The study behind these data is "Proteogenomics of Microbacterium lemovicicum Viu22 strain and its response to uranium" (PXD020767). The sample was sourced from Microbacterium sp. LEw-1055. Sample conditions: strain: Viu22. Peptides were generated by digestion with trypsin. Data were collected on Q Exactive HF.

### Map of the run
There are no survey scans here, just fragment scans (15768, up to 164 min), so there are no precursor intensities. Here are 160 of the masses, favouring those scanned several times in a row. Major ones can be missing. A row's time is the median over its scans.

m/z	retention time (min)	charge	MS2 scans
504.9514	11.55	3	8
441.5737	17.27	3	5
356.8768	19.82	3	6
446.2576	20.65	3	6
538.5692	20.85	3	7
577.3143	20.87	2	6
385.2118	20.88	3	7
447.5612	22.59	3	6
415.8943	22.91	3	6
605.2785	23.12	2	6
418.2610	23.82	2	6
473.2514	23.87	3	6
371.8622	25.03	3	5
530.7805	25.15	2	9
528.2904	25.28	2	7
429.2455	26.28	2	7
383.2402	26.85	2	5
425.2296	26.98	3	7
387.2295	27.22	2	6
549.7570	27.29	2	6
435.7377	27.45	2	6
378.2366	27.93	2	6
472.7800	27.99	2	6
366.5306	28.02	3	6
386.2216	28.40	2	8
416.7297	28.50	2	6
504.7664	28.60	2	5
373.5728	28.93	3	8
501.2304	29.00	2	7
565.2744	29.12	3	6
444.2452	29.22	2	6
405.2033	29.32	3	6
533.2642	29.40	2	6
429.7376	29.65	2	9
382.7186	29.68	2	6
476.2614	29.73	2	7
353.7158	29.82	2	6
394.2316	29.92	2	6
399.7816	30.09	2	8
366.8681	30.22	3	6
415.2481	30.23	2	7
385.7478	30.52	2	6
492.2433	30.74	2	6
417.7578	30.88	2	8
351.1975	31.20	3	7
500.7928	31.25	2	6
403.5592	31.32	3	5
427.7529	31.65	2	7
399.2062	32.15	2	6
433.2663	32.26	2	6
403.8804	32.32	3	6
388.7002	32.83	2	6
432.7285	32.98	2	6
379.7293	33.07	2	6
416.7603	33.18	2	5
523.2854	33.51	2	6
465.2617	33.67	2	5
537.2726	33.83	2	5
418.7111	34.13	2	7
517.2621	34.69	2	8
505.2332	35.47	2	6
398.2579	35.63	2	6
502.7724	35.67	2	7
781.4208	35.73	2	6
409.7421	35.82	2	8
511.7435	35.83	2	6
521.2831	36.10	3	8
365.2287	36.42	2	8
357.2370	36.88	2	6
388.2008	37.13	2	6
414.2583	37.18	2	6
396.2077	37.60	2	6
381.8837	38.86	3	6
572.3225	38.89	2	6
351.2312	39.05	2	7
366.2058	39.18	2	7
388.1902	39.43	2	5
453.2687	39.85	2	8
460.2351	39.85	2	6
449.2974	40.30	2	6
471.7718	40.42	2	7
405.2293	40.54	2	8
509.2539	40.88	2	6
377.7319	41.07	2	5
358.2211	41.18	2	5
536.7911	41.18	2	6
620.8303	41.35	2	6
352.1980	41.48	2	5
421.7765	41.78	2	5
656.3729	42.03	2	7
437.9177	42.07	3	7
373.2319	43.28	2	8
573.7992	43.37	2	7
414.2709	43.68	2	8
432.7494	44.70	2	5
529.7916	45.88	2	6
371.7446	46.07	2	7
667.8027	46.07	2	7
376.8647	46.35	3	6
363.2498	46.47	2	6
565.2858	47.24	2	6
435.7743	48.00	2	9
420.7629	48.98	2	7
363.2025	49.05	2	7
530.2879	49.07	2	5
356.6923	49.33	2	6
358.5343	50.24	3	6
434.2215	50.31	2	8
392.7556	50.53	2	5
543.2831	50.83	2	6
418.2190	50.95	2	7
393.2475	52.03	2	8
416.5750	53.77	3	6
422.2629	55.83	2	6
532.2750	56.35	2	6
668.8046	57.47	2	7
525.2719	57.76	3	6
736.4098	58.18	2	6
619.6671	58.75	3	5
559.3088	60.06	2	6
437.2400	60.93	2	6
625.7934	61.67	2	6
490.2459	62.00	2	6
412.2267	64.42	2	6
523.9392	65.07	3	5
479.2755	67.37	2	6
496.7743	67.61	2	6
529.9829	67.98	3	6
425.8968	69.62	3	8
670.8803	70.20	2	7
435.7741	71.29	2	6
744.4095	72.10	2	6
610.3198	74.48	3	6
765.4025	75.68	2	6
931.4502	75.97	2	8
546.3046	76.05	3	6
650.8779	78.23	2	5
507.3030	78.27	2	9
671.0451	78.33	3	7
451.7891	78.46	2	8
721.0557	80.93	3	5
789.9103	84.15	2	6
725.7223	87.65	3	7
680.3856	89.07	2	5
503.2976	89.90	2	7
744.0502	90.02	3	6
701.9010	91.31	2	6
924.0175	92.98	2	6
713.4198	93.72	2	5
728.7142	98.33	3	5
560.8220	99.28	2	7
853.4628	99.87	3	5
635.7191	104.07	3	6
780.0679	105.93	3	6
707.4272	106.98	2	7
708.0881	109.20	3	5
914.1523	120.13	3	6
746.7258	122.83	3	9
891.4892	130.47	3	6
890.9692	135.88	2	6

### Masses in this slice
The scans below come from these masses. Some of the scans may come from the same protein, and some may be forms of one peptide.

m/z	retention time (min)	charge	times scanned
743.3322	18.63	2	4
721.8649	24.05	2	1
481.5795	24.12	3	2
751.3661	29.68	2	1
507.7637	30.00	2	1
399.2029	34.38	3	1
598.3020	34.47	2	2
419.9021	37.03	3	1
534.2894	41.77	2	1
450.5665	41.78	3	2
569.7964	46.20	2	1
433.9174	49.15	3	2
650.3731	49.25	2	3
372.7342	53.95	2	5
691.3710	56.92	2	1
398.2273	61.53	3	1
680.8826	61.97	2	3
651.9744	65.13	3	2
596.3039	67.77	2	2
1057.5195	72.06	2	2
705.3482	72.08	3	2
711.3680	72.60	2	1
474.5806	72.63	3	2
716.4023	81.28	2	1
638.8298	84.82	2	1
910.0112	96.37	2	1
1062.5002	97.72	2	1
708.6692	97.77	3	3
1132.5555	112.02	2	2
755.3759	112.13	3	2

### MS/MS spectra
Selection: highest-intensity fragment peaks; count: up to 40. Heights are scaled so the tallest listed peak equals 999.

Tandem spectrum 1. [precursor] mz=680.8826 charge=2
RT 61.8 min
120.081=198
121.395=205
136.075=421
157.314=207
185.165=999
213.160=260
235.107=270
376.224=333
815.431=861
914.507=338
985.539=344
Peaks accounted for:
815.43  y9
914.51  y10 +V
985.54  y11 +A
213.16  b2 +VI
376.22  b3 +Y
185.17  a2
235.11  internal YA
136.08  Y immonium
Top hit: VIYAVSGSAPLGAR
Confidence: highly likely
Next best: n/a

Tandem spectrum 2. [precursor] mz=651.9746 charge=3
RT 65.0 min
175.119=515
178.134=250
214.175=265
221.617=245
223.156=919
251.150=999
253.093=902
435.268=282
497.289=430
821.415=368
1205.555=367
Peaks accounted for:
175.12  y1 +R
435.27  y3 +FL
821.42  y6 +QEE
1205.56  y10
251.15  b2 +HL
497.29  b4 +VF
223.16  a2
253.09  internal HD
Top hit: HLVFHDPGDDQEEFLR
Confidence: highly likely
Next best: n/a

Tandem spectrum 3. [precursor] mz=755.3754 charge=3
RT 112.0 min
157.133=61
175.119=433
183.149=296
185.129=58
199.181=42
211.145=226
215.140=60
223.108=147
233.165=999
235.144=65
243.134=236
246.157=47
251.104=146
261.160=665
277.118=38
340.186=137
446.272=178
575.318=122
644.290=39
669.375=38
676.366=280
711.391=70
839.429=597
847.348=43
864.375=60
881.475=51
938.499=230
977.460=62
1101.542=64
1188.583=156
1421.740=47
Peaks accounted for:
175.12  y1 +R
246.16  y2 +A
446.27  y4 +SL
575.32  y5 +E
676.37  y6 +T
839.43  y7 +Y
938.50  y8 +V
1188.58  y10 +SY
185.13  b2 +LA
644.29  b6
864.38  b8 +YG
977.46  b9 +L
847.35  b8-NH3
157.13  a2
223.11  internal SY-CO
251.10  internal SY
Top hit: LANDTEYGLVSYVYTESLAR
Confidence: almost certain
Next best: n/a

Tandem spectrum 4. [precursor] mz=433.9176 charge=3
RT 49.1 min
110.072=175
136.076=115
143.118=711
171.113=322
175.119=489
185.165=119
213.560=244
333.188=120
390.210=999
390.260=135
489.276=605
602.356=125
Peaks accounted for:
175.12  y1 +R
333.19  y3 +GT
390.21  y4 +G
489.28  y5 +V
602.36  y6 +L
171.11  b2 +AV
143.12  a2
Top hit: AVAQGATVLVGGTR
Confidence: highly likely
Next best: n/a

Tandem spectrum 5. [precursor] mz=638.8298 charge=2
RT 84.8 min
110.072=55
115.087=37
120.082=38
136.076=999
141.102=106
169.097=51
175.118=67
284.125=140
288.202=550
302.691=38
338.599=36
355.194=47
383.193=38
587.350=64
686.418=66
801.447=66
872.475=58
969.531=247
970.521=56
Peaks accounted for:
175.12  y1 +R
288.20  y2 +I
587.35  y5 +LAD
686.42  y6 +V
801.45  y7 +D
872.48  y8 +A
969.53  y9 +P
141.10  internal PA-CO
169.10  internal PA
284.13  internal PAD
383.19  internal PADV
136.08  Y immonium
Top hit: GSYPADVLADIR
Confidence: almost certain
Next best: n/a

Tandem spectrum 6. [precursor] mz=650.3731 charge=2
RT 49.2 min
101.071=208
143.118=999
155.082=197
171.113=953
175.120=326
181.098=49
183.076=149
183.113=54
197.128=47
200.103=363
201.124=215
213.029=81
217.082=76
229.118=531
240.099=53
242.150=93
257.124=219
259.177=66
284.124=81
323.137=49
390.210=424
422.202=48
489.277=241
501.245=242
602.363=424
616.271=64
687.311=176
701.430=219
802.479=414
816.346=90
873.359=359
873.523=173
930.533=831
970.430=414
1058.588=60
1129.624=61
Same neutral mass as scan 4, at another charge and at about the same time. Recurring here: that scan's b2, y1, y4, y5 and y6.
Peaks accounted for:
175.12  y1 +R
390.21  y4 +GGT
489.28  y5 +V
602.36  y6 +L
701.43  y7 +V
802.48  y8 +T
873.52  y9 +A
930.53  y10 +G
1058.59  y11 +Q
1129.62  y12 +A
171.11  b2 +AV
242.15  b3 +A
143.12  a2
183.11  internal TV-H2O
200.10  internal AQ
201.12  internal TV
257.12  internal AQG
101.07  Q immonium
Top hit: AVAQGATVLVGGTR
Confidence: almost certain
Next best: n/a
Probably co-isolated: IDTPGEADYYR, charge 2, m/z 650.30; its peaks: b2 229.12, y3 501.25, y4 616.27, y5 687.31, y8 970.43

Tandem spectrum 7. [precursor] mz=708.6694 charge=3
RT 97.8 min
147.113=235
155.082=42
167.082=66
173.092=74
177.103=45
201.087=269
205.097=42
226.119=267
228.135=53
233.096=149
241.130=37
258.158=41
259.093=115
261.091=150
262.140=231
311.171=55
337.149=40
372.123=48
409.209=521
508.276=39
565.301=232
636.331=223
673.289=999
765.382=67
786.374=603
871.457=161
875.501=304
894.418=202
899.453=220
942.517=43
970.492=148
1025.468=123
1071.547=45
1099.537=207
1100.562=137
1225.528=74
Peaks accounted for:
147.11  y1 +K
262.14  y2 +D
409.21  y3 +F
508.28  y4 +V
565.30  y5 +G
636.33  y6 +A
765.38  y7 +E
894.42  y8 +E
1025.47  y9 +M
1225.53  y11 +AE
258.16  b2 +TR
673.29  b6
337.15  b6++
786.37  b7 +L
899.45  b8 +I
970.49  b9 +A
1099.54  b10 +E
241.13  b2-NH3
871.46  a8
1071.55  a10
173.09  internal AE-CO
201.09  internal AE
228.14  internal AGV
233.10  internal EM-CO
259.09  internal EE
261.09  internal EM
Top hit: TREGNDLIAEMEEAGVFDK
Confidence: almost certain
Next best: n/a

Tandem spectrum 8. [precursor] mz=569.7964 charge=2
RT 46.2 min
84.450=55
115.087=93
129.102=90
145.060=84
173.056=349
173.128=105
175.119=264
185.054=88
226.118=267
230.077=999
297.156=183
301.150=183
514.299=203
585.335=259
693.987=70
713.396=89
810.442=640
Peaks accounted for:
175.12  y1 +R
514.30  y4 +PLE
585.34  y5 +A
713.40  y6 +Q
810.44  y7 +P
173.06  b2 +DG
230.08  b3 +G
145.06  a2
226.12  internal PQ
297.16  internal PQA
Top hit: DGGVPQAPLER
Confidence: almost certain
Next best: n/a

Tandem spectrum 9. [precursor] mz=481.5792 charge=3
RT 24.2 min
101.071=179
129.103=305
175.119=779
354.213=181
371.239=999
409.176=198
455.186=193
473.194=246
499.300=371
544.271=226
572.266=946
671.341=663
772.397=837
Peaks accounted for:
175.12  y1 +R
371.24  y3 +PV
499.30  y4 +Q
473.19  b5
572.27  b6 +V
671.34  b7 +V
772.40  b8 +T
354.21  y3-NH3
455.19  b5-H2O
544.27  a6
101.07  Q immonium
Top hit: KGDGDVVTGDQPVR
Confidence: almost certain
Next best: n/a

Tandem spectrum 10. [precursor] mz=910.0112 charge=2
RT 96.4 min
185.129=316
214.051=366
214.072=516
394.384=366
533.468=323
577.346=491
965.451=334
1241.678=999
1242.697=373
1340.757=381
Peaks accounted for:
1241.68  y11
1340.76  y12 +V
185.13  b2 +AL
577.35  b6
Top hit: ALVGHVLATALELEPER via the M+1 peak
Confidence: about even
Next best: n/a

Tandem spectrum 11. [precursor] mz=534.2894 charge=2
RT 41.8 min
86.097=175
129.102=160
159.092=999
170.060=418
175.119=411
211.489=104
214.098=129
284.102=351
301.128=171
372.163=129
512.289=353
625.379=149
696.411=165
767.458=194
Peaks accounted for:
175.12  y1 +R
512.29  y4 +TVH
625.38  y5 +I
696.41  y6 +A
767.46  y7 +A
301.13  b2 +WN
372.16  b3 +A
284.10  b2-NH3
86.10  L/I immonium
159.09  W immonium
Top hit: WNAAITVHR
Confidence: almost certain
Next best: n/a
Protein: Pyruvate dehydrogenase (Acetyl-transferring), homodimeric type (aceE, A0ACD4BAR4, Microbacterium maritypicum)

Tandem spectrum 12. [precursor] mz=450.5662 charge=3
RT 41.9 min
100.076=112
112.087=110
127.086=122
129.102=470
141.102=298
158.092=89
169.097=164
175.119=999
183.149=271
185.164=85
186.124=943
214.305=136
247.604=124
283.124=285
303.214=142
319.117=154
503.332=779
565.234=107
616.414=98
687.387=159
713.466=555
Peaks accounted for: none made
Top hit: no reliable match

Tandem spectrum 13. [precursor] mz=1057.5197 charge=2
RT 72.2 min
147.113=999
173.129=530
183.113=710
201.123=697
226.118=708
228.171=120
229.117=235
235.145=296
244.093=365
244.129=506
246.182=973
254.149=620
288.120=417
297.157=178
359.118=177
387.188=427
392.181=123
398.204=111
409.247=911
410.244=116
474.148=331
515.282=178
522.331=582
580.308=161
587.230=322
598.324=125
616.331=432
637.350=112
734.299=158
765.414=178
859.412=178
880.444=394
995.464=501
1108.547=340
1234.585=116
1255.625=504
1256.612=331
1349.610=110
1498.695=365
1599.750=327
Peaks accounted for:
147.11  y1 +K
246.18  y2 +V
409.25  y3 +Y
522.33  y4 +L
637.35  y5 +D
765.41  y6 +Q
880.44  y7 +D
995.46  y8 +D
1108.55  y9 +L
1255.63  y10 +F
1498.70  y12 +NE
1599.75  y13 +T
201.12  b2 +VT
387.19  b4 +AD
515.28  b5 +K
616.33  b6 +T
859.41  b8 +NE
1234.59  b11 +FLD
1349.61  b12 +D
228.17  y2-H2O
183.11  b2-H2O
254.15  b3-H2O
598.32  b6-H2O
173.13  a2
229.12  internal LD
244.09  internal NE
244.13  internal DK
288.12  internal TAD
359.12  internal DDQ
392.18  internal DLY
474.15  internal DDQD
Top hit: VTADKTNEFLDDQDLYVK
Confidence: almost certain
Next best: n/a

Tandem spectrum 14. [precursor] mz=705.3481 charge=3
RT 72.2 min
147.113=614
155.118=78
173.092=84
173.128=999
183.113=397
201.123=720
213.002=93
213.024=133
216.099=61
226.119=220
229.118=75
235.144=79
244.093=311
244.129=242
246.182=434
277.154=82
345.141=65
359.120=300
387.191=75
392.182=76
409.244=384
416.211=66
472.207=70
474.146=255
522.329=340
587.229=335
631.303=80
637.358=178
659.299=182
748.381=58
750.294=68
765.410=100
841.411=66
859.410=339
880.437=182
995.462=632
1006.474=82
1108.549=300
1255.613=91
The same neutral mass as scan 13, in a different charge state and at about the same time. Shared peaks include scan 13's y3, y4, y5, y6, y7, y8, y9 and y10.
Peaks accounted for:
147.11  y1 +K
246.18  y2 +V
409.24  y3 +Y
522.33  y4 +L
637.36  y5 +D
765.41  y6 +Q
880.44  y7 +D
995.46  y8 +D
1108.55  y9 +L
1255.61  y10 +F
201.12  b2 +VT
387.19  b4 +AD
859.41  b8
1006.47  b9 +F
748.38  y6-NH3
183.11  b2-H2O
841.41  b8-H2O
173.13  a2
173.09  internal TA
216.10  internal TN
229.12  internal LD
244.09  internal NE
244.13  internal DK
277.15  internal LY
345.14  internal TNE
359.12  internal DDQ
392.18  internal DLY
416.21  internal TADK
474.15  internal DDQD
Top hit: VTADKTNEFLDDQDLYVK
Confidence: almost certain
Next best: n/a

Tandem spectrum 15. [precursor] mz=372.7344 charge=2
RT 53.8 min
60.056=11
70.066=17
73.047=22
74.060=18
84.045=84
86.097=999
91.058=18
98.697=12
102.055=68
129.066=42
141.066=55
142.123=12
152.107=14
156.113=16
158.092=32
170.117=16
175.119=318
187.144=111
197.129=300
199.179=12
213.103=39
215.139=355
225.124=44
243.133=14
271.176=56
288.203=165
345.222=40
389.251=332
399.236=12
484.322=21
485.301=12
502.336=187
Peaks accounted for:
215.14  b2 +TI
484.32  b5 +VAV
197.13  b2-H2O
74.06  a1
187.14  a2
86.10  L/I immonium
Top hit: TIVAVNK
Confidence: about even
Next best: n/a

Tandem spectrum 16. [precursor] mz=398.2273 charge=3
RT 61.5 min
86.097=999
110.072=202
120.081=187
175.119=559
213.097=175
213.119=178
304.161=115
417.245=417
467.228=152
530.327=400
Peaks accounted for:
175.12  y1 +R
304.16  y2 +E
417.25  y3 +L
530.33  y4 +L
467.23  b4
86.10  L/I immonium
110.07  H immonium
Top hit: DIHTPVLLER
Confidence: almost certain
Next best: n/a
Protein: 16S rRNA methyltransferase (NS220_18930, A0A147EH20, Microbacterium testaceum)

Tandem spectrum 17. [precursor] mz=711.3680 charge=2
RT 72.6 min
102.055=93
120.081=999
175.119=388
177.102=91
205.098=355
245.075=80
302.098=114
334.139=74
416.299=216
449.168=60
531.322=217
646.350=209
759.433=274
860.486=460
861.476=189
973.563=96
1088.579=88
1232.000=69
Peaks accounted for:
175.12  y1 +R
416.30  y3 +LK
531.32  y4 +D
646.35  y5 +D
759.43  y6 +L
860.49  y7 +T
973.56  y8 +L
1088.58  y9 +D
205.10  b2 +FG
334.14  b3 +E
449.17  b4 +D
177.10  a2
245.08  internal ED
302.10  internal GED
102.06  E immonium
120.08  F immonium
Top hit: FGEDLTLDDLKR
Confidence: almost certain
Next best: n/a

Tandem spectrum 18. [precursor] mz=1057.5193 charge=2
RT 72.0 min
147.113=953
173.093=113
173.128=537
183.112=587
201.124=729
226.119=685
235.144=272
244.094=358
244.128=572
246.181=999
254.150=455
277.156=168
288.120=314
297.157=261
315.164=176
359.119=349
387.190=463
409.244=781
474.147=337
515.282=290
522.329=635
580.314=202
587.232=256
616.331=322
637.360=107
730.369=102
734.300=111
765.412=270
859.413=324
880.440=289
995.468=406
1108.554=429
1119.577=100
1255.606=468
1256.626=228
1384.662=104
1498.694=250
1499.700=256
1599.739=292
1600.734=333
The same precursor as scan 13 and at about the same time. The peaks in common include scan 13's y5, y6, y7, y8, y9, y10, y12 and y13.
Peaks accounted for:
147.11  y1 +K
246.18  y2 +V
409.24  y3 +Y
522.33  y4 +L
637.36  y5 +D
765.41  y6 +Q
880.44  y7 +D
995.47  y8 +D
1108.55  y9 +L
1255.61  y10 +F
1384.66  y11 +E
1498.69  y12 +N
1599.74  y13 +T
201.12  b2 +VT
387.19  b4 +AD
515.28  b5 +K
616.33  b6 +T
730.37  b7 +N
859.41  b8 +E
1119.58  b10 +FL
183.11  b2-H2O
254.15  b3-H2O
173.13  a2
173.09  internal TA
244.09  internal NE
244.13  internal DK
277.16  internal LY
288.12  internal TAD
315.16  internal ADK
359.12  internal DDQ
474.15  internal DDQD
1499.70  y12 M+1
1600.73  y13 M+1
Top hit: VTADKTNEFLDDQDLYVK
Confidence: almost certain
Next best: n/a

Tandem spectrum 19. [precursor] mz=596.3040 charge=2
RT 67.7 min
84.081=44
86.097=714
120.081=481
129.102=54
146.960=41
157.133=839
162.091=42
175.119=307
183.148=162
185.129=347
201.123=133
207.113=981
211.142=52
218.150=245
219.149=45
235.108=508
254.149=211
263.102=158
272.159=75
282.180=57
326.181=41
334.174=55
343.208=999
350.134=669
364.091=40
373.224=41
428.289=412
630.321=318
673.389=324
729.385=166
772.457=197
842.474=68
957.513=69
Peaks accounted for:
175.12  y1 +R
343.21  y3 +PA
630.32  y6 +TAD
729.39  y7 +V
842.47  y8 +L
235.11  b2 +SF
350.13  b3 +D
326.18  y3-NH3
207.11  a2
201.12  internal VT
254.15  internal VTA-H2O
263.10  internal FD
272.16  internal VTA
86.10  L/I immonium
120.08  F immonium
Top hit: SFDLVTADPAR
Confidence: almost certain
Next best: n/a

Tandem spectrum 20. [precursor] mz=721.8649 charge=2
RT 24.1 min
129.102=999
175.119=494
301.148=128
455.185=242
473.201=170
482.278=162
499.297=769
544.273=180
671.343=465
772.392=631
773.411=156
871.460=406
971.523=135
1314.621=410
The same neutral mass as scan 9, in a different charge state and at about the same time. The peaks in common include scan 9's b5, b7, b8, y1 and y4.
Peaks accounted for:
175.12  y1 +R
499.30  y4 +QPV
871.46  y8
1314.62  y13
301.15  b3 +KGD
473.20  b5 +GD
671.34  b7 +VV
772.39  b8 +T
482.28  y4-NH3
455.19  b5-H2O
Top hit: KGDGDVVTGDQPVR
Confidence: almost certain
Next best: n/a

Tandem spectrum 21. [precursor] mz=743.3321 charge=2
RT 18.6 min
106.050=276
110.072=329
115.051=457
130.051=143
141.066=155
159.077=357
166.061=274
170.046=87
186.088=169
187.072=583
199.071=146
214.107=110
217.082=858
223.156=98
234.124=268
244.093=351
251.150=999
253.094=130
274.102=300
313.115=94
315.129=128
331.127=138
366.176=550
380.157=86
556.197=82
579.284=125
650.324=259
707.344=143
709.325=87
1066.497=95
Peaks accounted for:
106.05  y1 +S
251.15  b2 +LH
366.18  b3 +D
579.28  b5 +VN
650.32  b6 +A
707.34  b7 +G
1066.50  b11
217.08  y2-H2O
274.10  y3-H2O
331.13  y4-H2O
223.16  a2
115.05  internal GG
141.07  internal GT-H2O
159.08  internal GT
186.09  internal NA
187.07  internal GE
244.09  internal GGE
253.09  internal HD
315.13  internal AGGE
110.07  H immonium
Top hit: LHDVNAGTSGNAGGES
Confidence: highly likely
Next best: n/a
Protein: Pyruvate dehydrogenase (Acetyl-transferring), homodimeric type (aceE, A0ACD4BAR4, Microbacterium maritypicum)

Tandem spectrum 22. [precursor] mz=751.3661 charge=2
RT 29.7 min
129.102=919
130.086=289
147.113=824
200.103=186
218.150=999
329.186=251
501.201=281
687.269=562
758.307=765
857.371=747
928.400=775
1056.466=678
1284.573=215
Peaks accounted for:
147.11  y1 +K
218.15  y2 +A
501.20  b5
687.27  b7 +AD
758.31  b8 +A
857.37  b9 +V
928.40  b10 +A
1056.47  b11 +Q
1284.57  b13 +VE
129.10  y1-H2O
130.09  y1-NH3
329.19  y3-H2O
200.10  internal AQ
Top hit: RGDGDADAVAQVEAK
Confidence: almost certain
Next best: n/a

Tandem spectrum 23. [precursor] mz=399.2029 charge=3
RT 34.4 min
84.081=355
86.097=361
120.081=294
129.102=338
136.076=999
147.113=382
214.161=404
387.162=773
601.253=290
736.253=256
Peaks accounted for:
147.11  y1 +K
387.16  b3 +RDD
601.25  b5 +VD
129.10  y1-H2O
84.08  K-NH3 immonium
136.08  Y immonium
Top hit: RDDVDYVSVK
Confidence: highly likely
Next best: n/a

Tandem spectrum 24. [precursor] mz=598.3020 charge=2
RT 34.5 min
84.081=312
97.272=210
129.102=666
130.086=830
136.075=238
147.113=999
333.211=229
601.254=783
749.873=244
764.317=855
Peaks accounted for:
147.11  y1 +K
333.21  y3 +SV
601.25  b5
764.32  b6 +Y
129.10  y1-H2O
130.09  y1-NH3
84.08  K-NH3 immonium
136.08  Y immonium
Top hit: RDDVDYVSVK
Confidence: highly likely
Next best: n/a

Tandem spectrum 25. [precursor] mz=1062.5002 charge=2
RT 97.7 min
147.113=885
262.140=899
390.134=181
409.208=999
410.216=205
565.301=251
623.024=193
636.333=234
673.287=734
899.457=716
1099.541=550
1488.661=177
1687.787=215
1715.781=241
The same neutral mass as scan 7, at another charge and at about the same time. Recurring here: that scan's b6, b8, b10, y1, y2, y3, y5 and y6.
Peaks accounted for:
147.11  y1 +K
262.14  y2 +D
409.21  y3 +F
565.30  y5 +GV
636.33  y6 +A
673.29  b6
899.46  b8 +LI
1099.54  b10 +AE
1488.66  b13 +MEE
1715.78  b16 +AGV
1687.79  a16
390.13  internal EME
Top hit: TREGNDLIAEMEEAGVFDK
Confidence: highly likely
Next best: n/a

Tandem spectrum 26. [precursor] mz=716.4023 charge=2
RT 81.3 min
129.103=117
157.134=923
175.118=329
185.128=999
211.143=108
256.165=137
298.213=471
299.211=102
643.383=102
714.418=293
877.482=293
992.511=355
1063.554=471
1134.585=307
Peaks accounted for:
175.12  y1 +R
643.38  y5
714.42  y6 +A
877.48  y7 +Y
992.51  y8 +D
1063.55  y9 +A
1134.59  y10 +A
185.13  b2 +AL
298.21  b3 +L
157.13  a2
256.17  internal LAA
Top hit: ALLAADYAVQLQR
Confidence: almost certain
Next best: n/a

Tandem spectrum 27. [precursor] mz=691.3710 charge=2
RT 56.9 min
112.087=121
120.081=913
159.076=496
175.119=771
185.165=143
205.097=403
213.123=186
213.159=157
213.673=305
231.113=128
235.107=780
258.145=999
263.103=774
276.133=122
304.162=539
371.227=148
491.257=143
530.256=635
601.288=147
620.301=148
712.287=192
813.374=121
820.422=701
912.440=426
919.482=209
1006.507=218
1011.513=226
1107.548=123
Peaks accounted for:
813.37  y8
912.44  y9 +V
1011.51  y10 +V
159.08  b2 +SA
258.15  b3 +V
371.23  b4 +L
120.08  F immonium
Top hit: SAVLVVNSGSSSFK
Confidence: highly likely
Next best: n/a

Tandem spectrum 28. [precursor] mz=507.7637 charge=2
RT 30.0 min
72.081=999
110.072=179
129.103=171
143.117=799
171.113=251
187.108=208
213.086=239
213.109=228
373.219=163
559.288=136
Peaks accounted for:
373.22  y3 +TPR
559.29  y5 +AD
171.11  b2 +AV
143.12  a2
72.08  V immonium
Top hit: AVADVADTPR
Confidence: highly likely
Next best: n/a

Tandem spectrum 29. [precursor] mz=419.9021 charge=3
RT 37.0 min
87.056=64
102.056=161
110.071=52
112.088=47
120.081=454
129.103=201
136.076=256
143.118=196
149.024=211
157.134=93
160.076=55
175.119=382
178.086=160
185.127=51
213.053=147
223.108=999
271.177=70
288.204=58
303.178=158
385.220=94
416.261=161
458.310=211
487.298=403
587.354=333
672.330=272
Peaks accounted for:
175.12  y1 +R
303.18  y2 +Q
416.26  y3 +L
487.30  y4 +A
385.22  b3 +RID
672.33  b6 +TEG
102.06  E immonium
112.09  R-NH3 immonium
Top hit: RIDTEGVALQR
Confidence: almost certain
Next best: n/a

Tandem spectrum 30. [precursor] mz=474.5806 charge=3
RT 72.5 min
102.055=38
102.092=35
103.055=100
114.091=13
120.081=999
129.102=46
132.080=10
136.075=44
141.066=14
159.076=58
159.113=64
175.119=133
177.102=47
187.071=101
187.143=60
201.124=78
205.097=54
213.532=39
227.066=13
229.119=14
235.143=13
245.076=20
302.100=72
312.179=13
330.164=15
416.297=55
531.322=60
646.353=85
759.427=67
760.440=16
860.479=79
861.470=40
The same neutral mass as scan 17, at another charge and at about the same time. The peaks in common include that scan's b2, y1, y3, y4, y5, y6 and y7.
Peaks accounted for:
175.12  y1 +R
416.30  y3 +LK
531.32  y4 +D
646.35  y5 +D
759.43  y6 +L
860.48  y7 +T
205.10  b2 +FG
177.10  a2
159.08  internal GE-CO
187.07  internal GE
201.12  internal DL-CO
227.07  internal ED-H2O
229.12  internal DL
245.08  internal ED
330.16  internal DLT
102.06  E immonium
120.08  F immonium
Top hit: FGEDLTLDDLKR
Confidence: almost certain
Next best: n/a

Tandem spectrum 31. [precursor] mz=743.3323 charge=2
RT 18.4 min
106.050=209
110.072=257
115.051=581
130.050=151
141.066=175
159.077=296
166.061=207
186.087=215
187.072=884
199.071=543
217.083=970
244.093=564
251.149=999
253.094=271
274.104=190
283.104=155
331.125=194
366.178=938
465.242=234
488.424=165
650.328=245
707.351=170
Same precursor as scan 21 and at about the same time. Shared peaks include scan 21's b2, b3, b6, b7 and y1.
Peaks accounted for:
106.05  y1 +S
251.15  b2 +LH
366.18  b3 +D
465.24  b4 +V
650.33  b6 +NA
707.35  b7 +G
217.08  y2-H2O
274.10  y3-H2O
331.13  y4-H2O
115.05  internal GG
141.07  internal GT-H2O
159.08  internal GT
186.09  internal NA
187.07  internal GE
244.09  internal GGE
253.09  internal HD
110.07  H immonium
Top hit: LHDVNAGTSGNAGGES
Confidence: highly likely
Next best: n/a
Protein: Pyruvate dehydrogenase (Acetyl-transferring), homodimeric type (aceE, A0ACD4BAR4, Microbacterium maritypicum)

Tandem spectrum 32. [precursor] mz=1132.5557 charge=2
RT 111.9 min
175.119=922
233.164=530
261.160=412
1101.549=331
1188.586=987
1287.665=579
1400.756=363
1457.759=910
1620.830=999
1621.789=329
Peaks accounted for:
175.12  y1 +R
1101.55  y9
1188.59  y10 +S
1287.67  y11 +V
1400.76  y12 +L
1457.76  y13 +G
1620.83  y14 +Y
Top hit: LANDTEYGLVSYVYTESLAR
Confidence: highly likely
Next best: n/a

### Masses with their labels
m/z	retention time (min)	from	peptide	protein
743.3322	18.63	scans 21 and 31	LHDVNAGTSGNAGGES	aceE
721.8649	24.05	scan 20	KGDGDVVTGDQPVR	-
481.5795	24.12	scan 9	KGDGDVVTGDQPVR	-
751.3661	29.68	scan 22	RGDGDADAVAQVEAK	-
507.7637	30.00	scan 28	AVADVADTPR	-
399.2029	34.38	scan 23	RDDVDYVSVK	-
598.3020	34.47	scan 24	RDDVDYVSVK	-
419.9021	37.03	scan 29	RIDTEGVALQR	-
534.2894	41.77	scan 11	WNAAITVHR	aceE
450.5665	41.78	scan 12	no label	-
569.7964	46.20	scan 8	DGGVPQAPLER	-
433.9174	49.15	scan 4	AVAQGATVLVGGTR	-
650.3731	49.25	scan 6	AVAQGATVLVGGTR	-
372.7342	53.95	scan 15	TIVAVNK (uncertain)	-
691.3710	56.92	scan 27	SAVLVVNSGSSSFK	-
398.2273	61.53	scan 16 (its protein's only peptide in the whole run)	DIHTPVLLER	16S rRNA methyltransferase (A0A147EH20) (rests on one peptide)
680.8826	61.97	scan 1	VIYAVSGSAPLGAR	-
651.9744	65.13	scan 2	HLVFHDPGDDQEEFLR	-
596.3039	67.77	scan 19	SFDLVTADPAR	-
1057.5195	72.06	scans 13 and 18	VTADKTNEFLDDQDLYVK	-
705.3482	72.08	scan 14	VTADKTNEFLDDQDLYVK	-
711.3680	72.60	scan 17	FGEDLTLDDLKR	-
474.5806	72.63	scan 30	FGEDLTLDDLKR	-
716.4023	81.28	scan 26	ALLAADYAVQLQR	-
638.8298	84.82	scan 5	GSYPADVLADIR	-
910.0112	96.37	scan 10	ALVGHVLATALELEPER via the M+1 peak (uncertain)	-
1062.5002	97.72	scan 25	TREGNDLIAEMEEAGVFDK	-
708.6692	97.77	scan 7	TREGNDLIAEMEEAGVFDK	-
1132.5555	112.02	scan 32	LANDTEYGLVSYVYTESLAR	-
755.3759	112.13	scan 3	LANDTEYGLVSYVYTESLAR	-

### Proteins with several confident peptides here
- Scans 11, 21 and 31: 2 peptides of Pyruvate dehydrogenase (Acetyl-transferring), homodimeric type (aceE, A0ACD4BAR4, Microbacterium maritypicum). These scans cover residues 94-102 and 893-908 of its 908 residues.